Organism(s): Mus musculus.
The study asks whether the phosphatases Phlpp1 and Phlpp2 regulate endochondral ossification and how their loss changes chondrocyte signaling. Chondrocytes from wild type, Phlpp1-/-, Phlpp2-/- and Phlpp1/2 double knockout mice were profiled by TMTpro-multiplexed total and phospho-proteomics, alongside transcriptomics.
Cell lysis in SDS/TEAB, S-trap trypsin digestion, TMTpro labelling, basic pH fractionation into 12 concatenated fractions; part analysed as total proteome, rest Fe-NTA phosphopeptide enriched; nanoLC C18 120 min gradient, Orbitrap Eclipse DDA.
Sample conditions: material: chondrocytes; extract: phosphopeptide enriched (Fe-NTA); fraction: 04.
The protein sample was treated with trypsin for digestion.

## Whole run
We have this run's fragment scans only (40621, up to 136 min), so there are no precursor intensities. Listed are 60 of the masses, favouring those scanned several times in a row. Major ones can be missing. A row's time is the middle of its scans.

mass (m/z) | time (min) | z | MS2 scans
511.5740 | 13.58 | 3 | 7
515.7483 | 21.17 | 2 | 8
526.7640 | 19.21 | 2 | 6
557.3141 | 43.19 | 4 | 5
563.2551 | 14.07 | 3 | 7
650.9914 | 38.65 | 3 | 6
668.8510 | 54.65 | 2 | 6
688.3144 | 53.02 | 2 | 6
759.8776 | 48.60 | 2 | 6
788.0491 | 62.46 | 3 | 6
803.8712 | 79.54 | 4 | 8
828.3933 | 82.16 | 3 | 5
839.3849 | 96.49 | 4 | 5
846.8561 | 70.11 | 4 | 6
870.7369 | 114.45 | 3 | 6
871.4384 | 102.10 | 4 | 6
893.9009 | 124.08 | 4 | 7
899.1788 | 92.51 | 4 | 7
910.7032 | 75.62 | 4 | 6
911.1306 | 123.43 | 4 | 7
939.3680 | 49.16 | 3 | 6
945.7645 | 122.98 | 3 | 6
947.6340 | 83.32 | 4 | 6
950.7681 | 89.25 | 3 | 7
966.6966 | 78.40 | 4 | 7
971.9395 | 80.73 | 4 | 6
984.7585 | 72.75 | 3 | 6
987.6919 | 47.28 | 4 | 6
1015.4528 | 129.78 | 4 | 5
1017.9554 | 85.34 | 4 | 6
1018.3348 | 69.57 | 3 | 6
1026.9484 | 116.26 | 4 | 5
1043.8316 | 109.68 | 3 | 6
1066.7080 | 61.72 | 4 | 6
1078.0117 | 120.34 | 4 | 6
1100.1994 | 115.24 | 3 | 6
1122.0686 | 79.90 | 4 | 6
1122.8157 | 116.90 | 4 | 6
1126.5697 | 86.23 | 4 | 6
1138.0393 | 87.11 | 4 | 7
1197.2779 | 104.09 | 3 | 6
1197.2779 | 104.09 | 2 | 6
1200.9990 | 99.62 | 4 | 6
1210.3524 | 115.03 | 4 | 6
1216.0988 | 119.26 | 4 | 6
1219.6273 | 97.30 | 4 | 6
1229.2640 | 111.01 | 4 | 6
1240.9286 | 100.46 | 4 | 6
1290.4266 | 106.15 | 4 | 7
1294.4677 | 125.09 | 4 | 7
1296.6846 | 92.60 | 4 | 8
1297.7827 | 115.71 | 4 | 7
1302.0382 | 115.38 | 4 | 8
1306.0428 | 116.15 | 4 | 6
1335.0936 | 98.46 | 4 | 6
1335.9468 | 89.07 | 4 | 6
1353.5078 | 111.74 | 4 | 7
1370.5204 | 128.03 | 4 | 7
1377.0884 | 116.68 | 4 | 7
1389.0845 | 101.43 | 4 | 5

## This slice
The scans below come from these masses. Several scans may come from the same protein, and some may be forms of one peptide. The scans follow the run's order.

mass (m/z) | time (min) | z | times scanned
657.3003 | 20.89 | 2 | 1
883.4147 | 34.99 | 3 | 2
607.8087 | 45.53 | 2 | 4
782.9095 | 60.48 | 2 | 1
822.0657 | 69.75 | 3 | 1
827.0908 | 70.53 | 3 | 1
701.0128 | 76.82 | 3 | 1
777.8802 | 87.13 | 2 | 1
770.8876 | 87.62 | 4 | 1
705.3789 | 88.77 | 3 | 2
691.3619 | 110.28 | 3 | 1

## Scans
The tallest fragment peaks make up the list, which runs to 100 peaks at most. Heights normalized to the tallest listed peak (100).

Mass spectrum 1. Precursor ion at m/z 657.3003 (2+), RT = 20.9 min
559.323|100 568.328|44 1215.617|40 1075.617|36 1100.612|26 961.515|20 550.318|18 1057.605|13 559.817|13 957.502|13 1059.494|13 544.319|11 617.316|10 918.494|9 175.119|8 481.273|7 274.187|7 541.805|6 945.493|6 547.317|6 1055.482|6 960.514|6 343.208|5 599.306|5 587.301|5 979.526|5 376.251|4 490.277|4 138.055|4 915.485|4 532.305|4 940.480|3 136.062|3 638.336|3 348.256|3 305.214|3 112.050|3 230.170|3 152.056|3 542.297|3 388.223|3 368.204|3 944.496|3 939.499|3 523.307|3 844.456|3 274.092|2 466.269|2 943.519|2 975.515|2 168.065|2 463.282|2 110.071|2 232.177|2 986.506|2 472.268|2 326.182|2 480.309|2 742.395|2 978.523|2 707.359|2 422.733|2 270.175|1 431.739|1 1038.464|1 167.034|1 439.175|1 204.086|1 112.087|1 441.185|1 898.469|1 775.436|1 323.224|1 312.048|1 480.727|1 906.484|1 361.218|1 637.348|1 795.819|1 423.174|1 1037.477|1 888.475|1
Labelled peaks: 175.119 [y1 +R], 274.187 [y2 +V], 441.185 [y3 +S(ph)], 376.251 [b1 +(tmtpro)-A], 463.282 [b2 +S], 550.318 [b3 +S], 343.208 [y3-H3PO4], 423.174 [y3-H2O], 532.305 [b3-H2O], 775.436 [b5-H3PO4], 388.223 [b5-H3PO4(2+)], 348.256 [a1], 112.087 [imm R-NH3], 305.214 [whole tag]
Sequence: (tmtpro)-ASSS(ph)RS(ph)VR, probability 0.60; else (tmtpro)-ASS(ph)SRS(ph)VR, probability 0.25
From: Lamin-B1 (Lmnb1, P14733)

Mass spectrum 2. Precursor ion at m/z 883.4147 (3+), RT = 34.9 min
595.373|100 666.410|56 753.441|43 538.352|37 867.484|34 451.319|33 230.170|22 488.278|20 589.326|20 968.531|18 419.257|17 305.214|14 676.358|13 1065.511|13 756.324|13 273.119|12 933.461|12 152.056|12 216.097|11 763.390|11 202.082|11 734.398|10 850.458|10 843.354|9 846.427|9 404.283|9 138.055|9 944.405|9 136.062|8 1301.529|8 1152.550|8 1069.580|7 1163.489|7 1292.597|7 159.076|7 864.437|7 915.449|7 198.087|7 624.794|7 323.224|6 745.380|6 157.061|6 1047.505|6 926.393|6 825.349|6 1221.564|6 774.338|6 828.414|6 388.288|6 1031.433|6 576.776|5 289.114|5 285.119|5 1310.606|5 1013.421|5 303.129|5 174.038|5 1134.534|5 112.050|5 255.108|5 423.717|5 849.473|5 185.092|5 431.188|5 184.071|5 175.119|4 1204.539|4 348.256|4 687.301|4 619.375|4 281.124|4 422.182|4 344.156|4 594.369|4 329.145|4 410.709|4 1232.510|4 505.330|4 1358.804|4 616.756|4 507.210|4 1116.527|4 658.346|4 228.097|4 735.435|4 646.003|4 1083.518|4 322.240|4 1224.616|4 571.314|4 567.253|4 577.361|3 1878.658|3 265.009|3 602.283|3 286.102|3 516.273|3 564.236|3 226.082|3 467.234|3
Labelled peaks: 451.319 [y1 +K(tmtpro)], 538.352 [y2 +S], 595.373 [y3 +G], 666.410 [y4 +A], 753.441 [y5 +S], 867.484 [y6 +N], 968.531 [y7 +T], 1069.580 [y8 +T], 419.257 [b1 +(tmtpro)-N], 687.301 [b3 +S(ph)T], 774.338 [b4 +S], 1163.489 [b8], 577.361 [y3-H2O], 735.435 [y5-H2O], 849.473 [y6-H2O], 850.458 [y6-NH3], 488.278 [b2-H3PO4], 589.326 [b3-H3PO4], 676.358 [b4-H3PO4], 756.324 [b4-H2O], 763.390 [b5-H3PO4], 843.354 [b5-H2O], 864.437 [b6-H3PO4], 944.405 [b6-H2O], 1031.433 [b7-H2O], 1065.511 [b8-H3PO4], 1152.550 [b9-H3PO4], 1232.510 [b9-H2O], 1310.606 [b11-H3PO4], 159.076 [int SA], 184.071 [int SN-H2O], 198.087 [int NT-H2O], 202.082 [int SN], 216.097 [int NT], 255.108 [int GNT-H2O], 273.119 [int GNT], 285.119 [int TSN-H2O], 289.114 [int SNS], 303.129 [int TSN], 344.156 [int AGNT], 431.188 [int NTTN], 305.214 [whole tag]
Sequence: (tmtpro)-NS(ph)TSSTSNSSAGNTTNSAGSK(tmtpro), probability 0.95
From: LIM domain-binding protein 2 (Ldb2, O55203)

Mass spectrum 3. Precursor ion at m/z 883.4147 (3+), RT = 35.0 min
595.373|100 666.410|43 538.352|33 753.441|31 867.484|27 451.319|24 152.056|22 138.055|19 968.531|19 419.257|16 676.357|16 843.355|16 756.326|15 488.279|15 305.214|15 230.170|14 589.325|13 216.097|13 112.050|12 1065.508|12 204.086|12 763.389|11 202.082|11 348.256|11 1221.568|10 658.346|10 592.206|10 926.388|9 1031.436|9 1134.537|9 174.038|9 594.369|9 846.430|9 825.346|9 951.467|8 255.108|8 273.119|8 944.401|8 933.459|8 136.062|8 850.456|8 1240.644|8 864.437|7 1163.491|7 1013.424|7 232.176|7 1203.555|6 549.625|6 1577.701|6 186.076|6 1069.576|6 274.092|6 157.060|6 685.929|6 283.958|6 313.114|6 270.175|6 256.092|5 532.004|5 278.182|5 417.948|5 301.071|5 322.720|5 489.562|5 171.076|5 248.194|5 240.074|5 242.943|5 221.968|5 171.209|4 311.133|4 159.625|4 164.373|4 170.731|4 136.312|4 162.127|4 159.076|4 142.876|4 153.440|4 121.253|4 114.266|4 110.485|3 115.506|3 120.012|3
Same precursor as scan 2 and at about the same time. Shared peaks include that scan's y1, y2, y3, y4, y5, y6, y7 and y8.
Labelled peaks: 451.319 [y1 +K(tmtpro)], 538.352 [y2 +S], 595.373 [y3 +G], 666.410 [y4 +A], 753.441 [y5 +S], 867.484 [y6 +N], 968.531 [y7 +T], 1069.576 [y8 +T], 1240.644 [y10 +GN], 419.257 [b1 +(tmtpro)-N], 1163.491 [b8], 850.456 [y6-NH3], 488.279 [b2-H3PO4], 589.325 [b3-H3PO4], 676.357 [b4-H3PO4], 756.326 [b4-H2O], 763.389 [b5-H3PO4], 843.355 [b5-H2O], 864.437 [b6-H3PO4], 944.401 [b6-H2O], 951.467 [b7-H3PO4], 1031.436 [b7-H2O], 1065.508 [b8-H3PO4], 159.076 [int SA], 202.082 [int SN], 216.097 [int NT], 255.108 [int GNT-H2O], 273.119 [int GNT], 305.214 [whole tag]
Sequence: (tmtpro)-NS(ph)TSSTSNSSAGNTTNSAGSK(tmtpro), probability 0.90; else (tmtpro)-NST(ph)SSTSNSSAGNTTNSAGSK(tmtpro), probability 0.05
From: LIM domain-binding protein 2 (Ldb2, O55203)

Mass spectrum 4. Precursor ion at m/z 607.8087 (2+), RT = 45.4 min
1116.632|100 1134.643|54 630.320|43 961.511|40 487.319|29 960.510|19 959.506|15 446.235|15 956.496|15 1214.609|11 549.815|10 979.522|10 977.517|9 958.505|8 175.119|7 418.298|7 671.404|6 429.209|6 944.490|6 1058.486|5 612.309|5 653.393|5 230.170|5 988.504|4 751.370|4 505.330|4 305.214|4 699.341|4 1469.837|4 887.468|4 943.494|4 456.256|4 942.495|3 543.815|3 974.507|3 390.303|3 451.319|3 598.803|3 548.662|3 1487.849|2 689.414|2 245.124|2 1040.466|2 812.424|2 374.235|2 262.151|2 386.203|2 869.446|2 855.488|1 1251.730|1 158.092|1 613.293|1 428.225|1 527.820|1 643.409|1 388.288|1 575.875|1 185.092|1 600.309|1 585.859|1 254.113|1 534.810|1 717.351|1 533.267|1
Labelled peaks: 175.119 [y1 +R], 262.151 [y2 +S], 446.235 [y4 +PS], 533.267 [y5 +S], 630.320 [y6 +P], 418.298 [b1 +(tmtpro)-L], 158.092 [y1-NH3], 245.124 [y2-NH3], 428.225 [y4-H2O], 429.209 [y4-NH3], 612.309 [y6-H2O], 613.293 [y6-NH3], 699.341 [y7-H3PO4], 487.319 [b2-H3PO4], 671.404 [b4-H3PO4], 751.370 [b4-H2O], 855.488 [b6-H3PO4], 390.303 [a1], 598.803 [precursor-H2O(2+)], 1214.609 [precursor], 305.214 [whole tag]
Sequence: (tmtpro)-LS(ph)PSPSSR, probability 0.99
From: Lamin-B1 (Lmnb1, P14733) (or a close relative)

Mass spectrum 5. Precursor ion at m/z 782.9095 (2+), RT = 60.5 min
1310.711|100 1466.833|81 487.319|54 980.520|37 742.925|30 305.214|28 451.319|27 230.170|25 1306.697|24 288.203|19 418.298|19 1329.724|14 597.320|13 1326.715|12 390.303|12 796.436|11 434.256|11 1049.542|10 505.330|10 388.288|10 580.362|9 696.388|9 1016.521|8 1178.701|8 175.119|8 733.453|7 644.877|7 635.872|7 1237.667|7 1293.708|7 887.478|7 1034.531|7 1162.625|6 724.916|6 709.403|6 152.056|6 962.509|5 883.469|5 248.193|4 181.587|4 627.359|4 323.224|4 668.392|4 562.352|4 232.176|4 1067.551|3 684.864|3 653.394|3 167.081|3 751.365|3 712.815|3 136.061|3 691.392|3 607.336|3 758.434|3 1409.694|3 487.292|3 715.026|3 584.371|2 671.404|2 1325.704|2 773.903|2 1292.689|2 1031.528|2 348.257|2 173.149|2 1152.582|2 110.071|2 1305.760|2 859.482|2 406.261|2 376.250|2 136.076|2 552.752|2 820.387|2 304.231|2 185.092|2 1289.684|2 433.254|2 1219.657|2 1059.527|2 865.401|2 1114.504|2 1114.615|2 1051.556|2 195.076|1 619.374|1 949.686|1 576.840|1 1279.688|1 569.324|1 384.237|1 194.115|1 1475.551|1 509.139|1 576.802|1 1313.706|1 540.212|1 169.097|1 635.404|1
Labelled peaks: 451.319 [y1 +K(tmtpro)], 580.362 [y2 +E], 709.403 [y3 +E], 796.436 [y4 +S], 883.469 [y5 +S], 980.520 [y6 +P], 418.298 [b1 +(tmtpro)-L], 1114.504 [b7], 562.352 [y2-H2O], 691.392 [y3-H2O], 962.509 [y6-H2O], 1049.542 [y7-H3PO4], 487.319 [b2-H3PO4], 584.371 [b3-H3PO4], 671.404 [b4-H3PO4], 751.365 [b4-H2O], 758.434 [b5-H3PO4], 887.478 [b6-H3PO4], 1016.521 [b7-H3PO4], 390.303 [a1], 773.903 [precursor-H2O(2+)], 305.214 [whole tag]
Sequence: (tmtpro)-LS(ph)PSSEEK(tmtpro), probability 0.99
From: DnaJ homolog subfamily B member 2 (Dnajb2, Q9QYI5)

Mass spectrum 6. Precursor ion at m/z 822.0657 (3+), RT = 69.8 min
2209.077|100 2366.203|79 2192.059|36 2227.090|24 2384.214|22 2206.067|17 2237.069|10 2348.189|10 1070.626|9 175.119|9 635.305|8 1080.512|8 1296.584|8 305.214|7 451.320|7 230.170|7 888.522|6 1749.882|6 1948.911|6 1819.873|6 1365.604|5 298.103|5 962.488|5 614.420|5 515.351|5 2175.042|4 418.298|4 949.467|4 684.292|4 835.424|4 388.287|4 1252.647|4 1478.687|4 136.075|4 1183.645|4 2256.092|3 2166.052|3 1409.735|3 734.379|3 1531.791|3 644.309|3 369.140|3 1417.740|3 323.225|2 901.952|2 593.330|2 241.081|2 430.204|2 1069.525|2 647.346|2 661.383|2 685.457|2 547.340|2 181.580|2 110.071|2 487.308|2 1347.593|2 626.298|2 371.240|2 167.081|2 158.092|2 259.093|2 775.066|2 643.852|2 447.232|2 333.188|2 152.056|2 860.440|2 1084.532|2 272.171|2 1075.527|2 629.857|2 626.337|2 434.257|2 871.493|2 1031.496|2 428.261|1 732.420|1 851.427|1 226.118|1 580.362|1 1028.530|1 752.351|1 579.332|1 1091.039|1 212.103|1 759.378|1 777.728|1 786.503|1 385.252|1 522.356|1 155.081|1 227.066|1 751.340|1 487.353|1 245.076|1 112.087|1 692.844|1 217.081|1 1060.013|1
Labelled peaks: 175.119 [y1 +R], 333.188 [y3 +SA], 447.232 [y4 +N], 647.346 [y6 +TV], 734.379 [y7 +S], 835.424 [y8 +T], 949.467 [y9 +N], 1080.512 [y10 +M], 1296.584 [y12 +SE], 418.298 [b1 +(tmtpro)-L], 547.340 [b2 +E], 661.383 [b3 +N], 732.420 [b4 +A], 888.522 [b5 +R], 692.844 [b9(2+)], 158.092 [y1-NH3], 430.204 [y4-NH3], 1365.604 [y13-H3PO4], 1478.687 [y14-H3PO4], 1819.873 [y17-H3PO4], 1948.911 [y18-H3PO4], 871.493 [b5-NH3], 1070.626 [b7-H3PO4], 579.332 [b8-H3PO4(2+)], 643.852 [b9-H3PO4(2+)], 1417.740 [b10-H3PO4], 1531.791 [b11-H3PO4], 860.440 [b13-H3PO4(2+)], 112.087 [imm R-NH3], 305.214 [whole tag]
Sequence: (tmtpro)-LENARLS(ph)SEMNTSTVNSAR, probability 0.95
From: Lamin-B1 (Lmnb1, P14733)

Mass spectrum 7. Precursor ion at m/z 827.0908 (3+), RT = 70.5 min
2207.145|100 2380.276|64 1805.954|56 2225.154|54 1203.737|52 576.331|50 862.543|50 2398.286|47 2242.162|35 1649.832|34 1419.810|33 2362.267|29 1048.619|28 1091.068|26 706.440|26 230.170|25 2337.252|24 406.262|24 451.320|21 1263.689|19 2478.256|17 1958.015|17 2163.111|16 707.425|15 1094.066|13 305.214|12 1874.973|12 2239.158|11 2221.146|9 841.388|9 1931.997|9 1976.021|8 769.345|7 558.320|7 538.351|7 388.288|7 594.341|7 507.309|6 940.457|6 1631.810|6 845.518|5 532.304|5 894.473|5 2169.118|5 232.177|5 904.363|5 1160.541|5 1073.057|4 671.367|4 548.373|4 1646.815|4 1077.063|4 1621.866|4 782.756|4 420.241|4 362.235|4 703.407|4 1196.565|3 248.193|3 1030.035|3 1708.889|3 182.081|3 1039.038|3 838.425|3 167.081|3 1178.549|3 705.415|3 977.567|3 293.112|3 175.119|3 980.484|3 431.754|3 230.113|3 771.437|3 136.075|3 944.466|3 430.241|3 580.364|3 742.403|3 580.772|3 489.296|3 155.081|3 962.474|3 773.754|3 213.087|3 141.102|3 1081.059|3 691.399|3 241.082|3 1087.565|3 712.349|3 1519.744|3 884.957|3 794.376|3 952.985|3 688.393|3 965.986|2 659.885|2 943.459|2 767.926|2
Labelled peaks: 451.320 [y1 +K(tmtpro)], 538.351 [y2 +S], 706.440 [y4 +PA], 862.543 [y5 +R], 977.567 [y6 +D], 1203.737 [y8 +LL], 659.885 [y9(2+) +D], 1419.810 [y10 +T], 767.926 [y11(2+) +D], 1621.866 [y12 +S], 943.459 [y14(2+) +PS(ph)], 406.262 [b1 +(tmtpro)-T], 507.309 [b2 +T], 594.341 [b3 +S], 691.399 [b4 +P], 845.518 [y5-NH3], 894.473 [y14-H3PO4(2+)], 1874.973 [y15-H3PO4], 1976.021 [y16-H3PO4], 576.331 [b3-H2O], 962.474 [b7-H3PO4], 1178.549 [b9-H3PO4], 1519.744 [b12-H3PO4], 838.425 [b13-H3PO4(2+)], 965.986 [b16-H3PO4(2+)], 305.214 [whole tag]
Sequence: (tmtpro)-TTSPS(ph)SDTDLLDRPASK(tmtpro), probability 0.80; else (tmtpro)-TTSPSS(ph)DTDLLDRPASK(tmtpro), probability 0.15
From: PHD finger protein 12 (Phf12, Q5SPL2)

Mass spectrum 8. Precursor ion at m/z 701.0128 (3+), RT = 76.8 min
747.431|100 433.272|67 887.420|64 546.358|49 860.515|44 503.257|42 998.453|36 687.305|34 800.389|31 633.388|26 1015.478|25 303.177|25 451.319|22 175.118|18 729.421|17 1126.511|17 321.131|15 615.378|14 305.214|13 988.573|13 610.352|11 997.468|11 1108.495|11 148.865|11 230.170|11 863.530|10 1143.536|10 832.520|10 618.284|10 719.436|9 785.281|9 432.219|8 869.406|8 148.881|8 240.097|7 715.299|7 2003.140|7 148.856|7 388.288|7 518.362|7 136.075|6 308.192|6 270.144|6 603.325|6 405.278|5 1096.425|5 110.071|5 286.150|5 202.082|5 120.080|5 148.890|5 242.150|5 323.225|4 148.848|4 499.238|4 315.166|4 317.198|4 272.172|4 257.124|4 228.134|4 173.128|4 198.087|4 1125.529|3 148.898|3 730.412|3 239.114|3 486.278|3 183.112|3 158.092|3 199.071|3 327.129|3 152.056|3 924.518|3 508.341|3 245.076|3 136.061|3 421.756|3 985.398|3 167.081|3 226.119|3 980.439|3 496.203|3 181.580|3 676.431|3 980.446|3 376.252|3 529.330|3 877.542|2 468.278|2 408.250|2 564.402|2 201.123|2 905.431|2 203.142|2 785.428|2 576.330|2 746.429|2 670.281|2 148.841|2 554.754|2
Labelled peaks: 175.118 [y1 +R], 303.177 [y2 +Q], 432.219 [y3 +E], 503.257 [y4 +A], 618.284 [y5 +D], 785.281 [y6 +S(ph)], 985.398 [y8 +SI], 433.272 [b1 +(tmtpro)-Q], 546.358 [b2 +I], 633.388 [b3 +S], 747.431 [b4 +N], 860.515 [b5 +L], 988.573 [b6 +Q], 158.092 [y1-NH3], 286.150 [y2-NH3], 687.305 [y6-H3PO4], 800.389 [y7-H3PO4], 887.420 [y8-H3PO4], 1015.478 [y9-H3PO4], 1096.425 [y9-NH3], 1143.536 [y10-H3PO4], 529.330 [b2-NH3], 615.378 [b3-H2O], 729.421 [b4-H2O], 405.278 [a1], 518.362 [a2], 719.436 [a4], 832.520 [a5], 173.128 [int IS-CO], 183.112 [int IS-H2O], 201.123 [int IS], 202.082 [int SN], 228.134 [int NL], 242.150 [int LQ], 257.124 [int QQ], 315.166 [int ISN], 305.214 [whole tag]
Sequence: (tmtpro)-QISNLQQSIS(ph)DAEQR, probability 0.99
From: Keratin, type II cytoskeletal 1 (KRT1, P04264, Homo sapiens) (or a close relative), a common contaminant

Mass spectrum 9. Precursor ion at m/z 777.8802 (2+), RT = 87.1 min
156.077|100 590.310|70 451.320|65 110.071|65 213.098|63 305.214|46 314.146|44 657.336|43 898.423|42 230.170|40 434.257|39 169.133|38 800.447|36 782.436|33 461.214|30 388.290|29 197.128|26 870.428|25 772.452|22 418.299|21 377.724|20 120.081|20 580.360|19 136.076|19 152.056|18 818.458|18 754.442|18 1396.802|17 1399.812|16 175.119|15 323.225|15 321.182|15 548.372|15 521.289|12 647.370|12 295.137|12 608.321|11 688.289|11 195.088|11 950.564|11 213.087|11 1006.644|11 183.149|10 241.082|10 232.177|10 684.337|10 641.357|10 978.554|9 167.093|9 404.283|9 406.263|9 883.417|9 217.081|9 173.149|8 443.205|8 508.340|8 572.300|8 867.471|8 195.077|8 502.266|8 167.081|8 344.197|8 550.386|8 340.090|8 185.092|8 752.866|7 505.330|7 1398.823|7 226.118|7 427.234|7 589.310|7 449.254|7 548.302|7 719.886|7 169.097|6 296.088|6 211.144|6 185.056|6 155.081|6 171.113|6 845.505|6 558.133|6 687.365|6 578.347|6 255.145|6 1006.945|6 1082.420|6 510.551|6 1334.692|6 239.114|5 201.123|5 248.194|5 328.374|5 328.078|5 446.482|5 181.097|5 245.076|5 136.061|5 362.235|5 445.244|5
Labelled peaks: 156.077 [y1 +H], 213.098 [y2 +G], 314.146 [y3 +T], 461.214 [y4 +F], 657.336 [y6 +PV], 867.471 [y8 +PL], 434.257 [b1 +(tmtpro)-E], 521.289 [b2 +S], 688.289 [b3 +S(ph)], 898.423 [b5 +PL], 195.088 [y2-H2O], 443.205 [y4-H2O], 590.310 [b3-H3PO4], 687.365 [b4-H3PO4], 800.447 [b5-H3PO4], 406.263 [a1], 870.428 [a5], 344.197 [int PVF], 445.244 [int PVFT], 502.266 [int PVFTG], 110.071 [imm H], 120.081 [imm F], 305.214 [whole tag]
Sequence: (tmtpro)-ESS(ph)PLPVFTGH, probability 0.99
From: Polynucleotide 5'-hydroxyl-kinase NOL9 (Nol9, Q3TZX8)

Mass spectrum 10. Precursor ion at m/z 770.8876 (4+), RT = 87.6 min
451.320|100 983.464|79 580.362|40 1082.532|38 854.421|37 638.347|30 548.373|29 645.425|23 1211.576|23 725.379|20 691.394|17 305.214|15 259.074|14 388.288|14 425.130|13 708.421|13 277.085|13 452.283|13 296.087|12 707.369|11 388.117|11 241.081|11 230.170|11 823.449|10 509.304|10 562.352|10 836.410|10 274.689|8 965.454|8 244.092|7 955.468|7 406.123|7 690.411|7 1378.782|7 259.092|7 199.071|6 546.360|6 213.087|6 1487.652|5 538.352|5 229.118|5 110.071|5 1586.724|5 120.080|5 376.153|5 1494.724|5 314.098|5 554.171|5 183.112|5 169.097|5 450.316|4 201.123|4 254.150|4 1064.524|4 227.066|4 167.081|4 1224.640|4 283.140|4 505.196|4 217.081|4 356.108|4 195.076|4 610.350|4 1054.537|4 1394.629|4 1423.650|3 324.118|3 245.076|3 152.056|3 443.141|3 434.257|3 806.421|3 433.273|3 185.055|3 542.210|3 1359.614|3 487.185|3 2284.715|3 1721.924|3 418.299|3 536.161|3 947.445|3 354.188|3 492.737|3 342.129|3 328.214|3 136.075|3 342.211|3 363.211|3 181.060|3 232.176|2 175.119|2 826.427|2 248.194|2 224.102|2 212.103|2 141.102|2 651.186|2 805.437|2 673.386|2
Labelled peaks: -
Sequence: none found

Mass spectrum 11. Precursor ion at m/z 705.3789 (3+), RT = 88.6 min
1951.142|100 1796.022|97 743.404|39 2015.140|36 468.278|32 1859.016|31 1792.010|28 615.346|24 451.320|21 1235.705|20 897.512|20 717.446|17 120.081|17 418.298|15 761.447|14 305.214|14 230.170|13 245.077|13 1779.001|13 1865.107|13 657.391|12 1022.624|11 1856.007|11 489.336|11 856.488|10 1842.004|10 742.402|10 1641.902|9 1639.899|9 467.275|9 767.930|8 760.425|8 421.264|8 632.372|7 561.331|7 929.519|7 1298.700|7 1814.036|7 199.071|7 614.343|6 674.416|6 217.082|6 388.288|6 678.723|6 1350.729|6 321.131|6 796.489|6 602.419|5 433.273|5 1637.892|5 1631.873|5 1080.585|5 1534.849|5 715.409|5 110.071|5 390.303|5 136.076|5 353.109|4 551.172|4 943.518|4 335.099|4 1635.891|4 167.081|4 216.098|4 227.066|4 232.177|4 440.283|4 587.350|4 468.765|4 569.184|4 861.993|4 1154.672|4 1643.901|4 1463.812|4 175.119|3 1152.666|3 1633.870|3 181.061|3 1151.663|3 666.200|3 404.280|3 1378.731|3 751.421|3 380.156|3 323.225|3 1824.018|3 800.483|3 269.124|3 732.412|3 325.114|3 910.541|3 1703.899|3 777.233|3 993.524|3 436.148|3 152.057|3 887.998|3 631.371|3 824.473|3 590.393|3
Labelled peaks: 451.320 [y1 +K(tmtpro)], 421.264 [y4(2+) +AYR], 418.298 [b1 +(tmtpro)-L], 489.336 [b2 +A], 602.419 [b3 +L], 717.446 [b4 +D], 993.524 [b6 +M(ox)E], 590.393 [y2-NH3], 910.541 [y5-H3PO4], 1152.666 [y7-H3PO4], 800.483 [b5-CH4SO], 390.303 [a1], 136.076 [imm Y], 305.214 [whole tag]
Sequence: (tmtpro)-LALDM(ox)EIS(ph)AYRK(tmtpro), probability 0.90
From: Lamin-B1 (Lmnb1, P14733) (or a close relative)

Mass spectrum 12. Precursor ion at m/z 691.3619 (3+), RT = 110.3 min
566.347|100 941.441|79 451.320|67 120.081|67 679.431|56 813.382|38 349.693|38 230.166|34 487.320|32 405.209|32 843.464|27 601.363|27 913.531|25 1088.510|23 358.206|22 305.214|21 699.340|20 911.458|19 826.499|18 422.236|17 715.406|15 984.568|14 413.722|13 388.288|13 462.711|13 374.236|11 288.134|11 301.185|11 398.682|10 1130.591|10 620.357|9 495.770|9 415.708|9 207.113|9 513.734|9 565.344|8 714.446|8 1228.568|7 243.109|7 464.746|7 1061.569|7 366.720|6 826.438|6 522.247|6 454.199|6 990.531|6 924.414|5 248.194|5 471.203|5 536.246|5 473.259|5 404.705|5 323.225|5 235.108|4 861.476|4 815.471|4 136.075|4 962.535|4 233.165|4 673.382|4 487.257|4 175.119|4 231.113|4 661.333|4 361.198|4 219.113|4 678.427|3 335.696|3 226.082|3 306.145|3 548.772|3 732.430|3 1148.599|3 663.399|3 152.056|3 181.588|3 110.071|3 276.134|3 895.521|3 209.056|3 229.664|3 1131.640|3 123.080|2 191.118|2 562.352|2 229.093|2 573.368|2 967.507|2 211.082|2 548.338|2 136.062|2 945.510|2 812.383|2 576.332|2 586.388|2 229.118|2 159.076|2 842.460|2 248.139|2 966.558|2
Labelled peaks: 451.320 [y1 +K(tmtpro)], 566.347 [y2 +D], 679.431 [y3 +I], 826.499 [y4 +F], 913.531 [y5 +S], 984.568 [y6 +A], 1131.640 [y7 +F], 699.340 [b3 +(tmtpro)-S(ph)LN], 813.382 [b4 +N], 941.441 [b5 +Q], 1088.510 [b6 +F], 548.338 [y2-H2O], 895.521 [y5-H2O], 966.558 [y6-H2O], 487.320 [b2-H3PO4], 601.363 [b3-H3PO4], 715.406 [b4-H3PO4], 843.464 [b5-H3PO4], 924.414 [b5-NH3], 990.531 [b6-H3PO4], 1061.569 [b7-H3PO4], 1148.599 [b8-H3PO4], 1228.568 [b8-H2O], 159.076 [int AS], 191.118 [int FA-CO], 207.113 [int SF-CO], 219.113 [int FA], 229.093 [int NN], 229.118 [int ID], 235.108 [int SF], 243.109 [int NQ], 248.139 [int QF-CO], 276.134 [int QF], 288.134 [int FAS-H2O], 306.145 [int FAS], 120.081 [imm F], 305.214 [whole tag]
Sequence: (tmtpro)-S(ph)LNNQFASFIDK(tmtpro), probability 0.99
From: Keratin, type II cytoskeletal 1 (KRT1, P04264, Homo sapiens) (or a close relative), a common contaminant

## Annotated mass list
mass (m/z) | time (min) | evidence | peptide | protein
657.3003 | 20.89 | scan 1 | (tmtpro)-ASSS(ph)RS(ph)VR (site uncertain) | Lmnb1
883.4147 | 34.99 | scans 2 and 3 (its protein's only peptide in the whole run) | (tmtpro)-NS(ph)TSSTSNSSAGNTTNSAGSK(tmtpro) | Ldb2 (rests on one peptide)
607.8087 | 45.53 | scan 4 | (tmtpro)-LS(ph)PSPSSR | Lmnb1 (or a close relative)
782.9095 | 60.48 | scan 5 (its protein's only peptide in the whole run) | (tmtpro)-LS(ph)PSSEEK(tmtpro) | Dnajb2 (rests on one peptide)
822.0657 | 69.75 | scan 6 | (tmtpro)-LENARLS(ph)SEMNTSTVNSAR | Lmnb1
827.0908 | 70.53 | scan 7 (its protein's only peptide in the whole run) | (tmtpro)-TTSPS(ph)SDTDLLDRPASK(tmtpro) (site uncertain) | Phf12 (rests on one peptide)
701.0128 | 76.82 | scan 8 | (tmtpro)-QISNLQQSIS(ph)DAEQR | KRT1 of Homo sapiens (or a close relative), a contaminant
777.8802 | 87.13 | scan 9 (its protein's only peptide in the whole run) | (tmtpro)-ESS(ph)PLPVFTGH | Nol9 (rests on one peptide)
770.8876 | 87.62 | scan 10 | unknown | -
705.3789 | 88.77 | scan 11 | (tmtpro)-LALDM(ox)EIS(ph)AYRK(tmtpro) | Lmnb1 (or a close relative)
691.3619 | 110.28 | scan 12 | (tmtpro)-S(ph)LNNQFASFIDK(tmtpro) | KRT1 of Homo sapiens (or a close relative), a contaminant

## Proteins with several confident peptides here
- Scans 1, 4, 6 and 11: 4 peptides of Lamin-B1 (Lmnb1, P14733). These scans cover residues 273-291, 369-380, 391-398 and 404-411 of its 588 residues. 2 of the peptides could also come from a close relative.
- Scans 8 and 12: 2 peptides of Keratin, type II cytoskeletal 1 (KRT1, P04264, Homo sapiens), a common contaminant. These scans cover residues 186-197 and 418-432 of its 644 residues.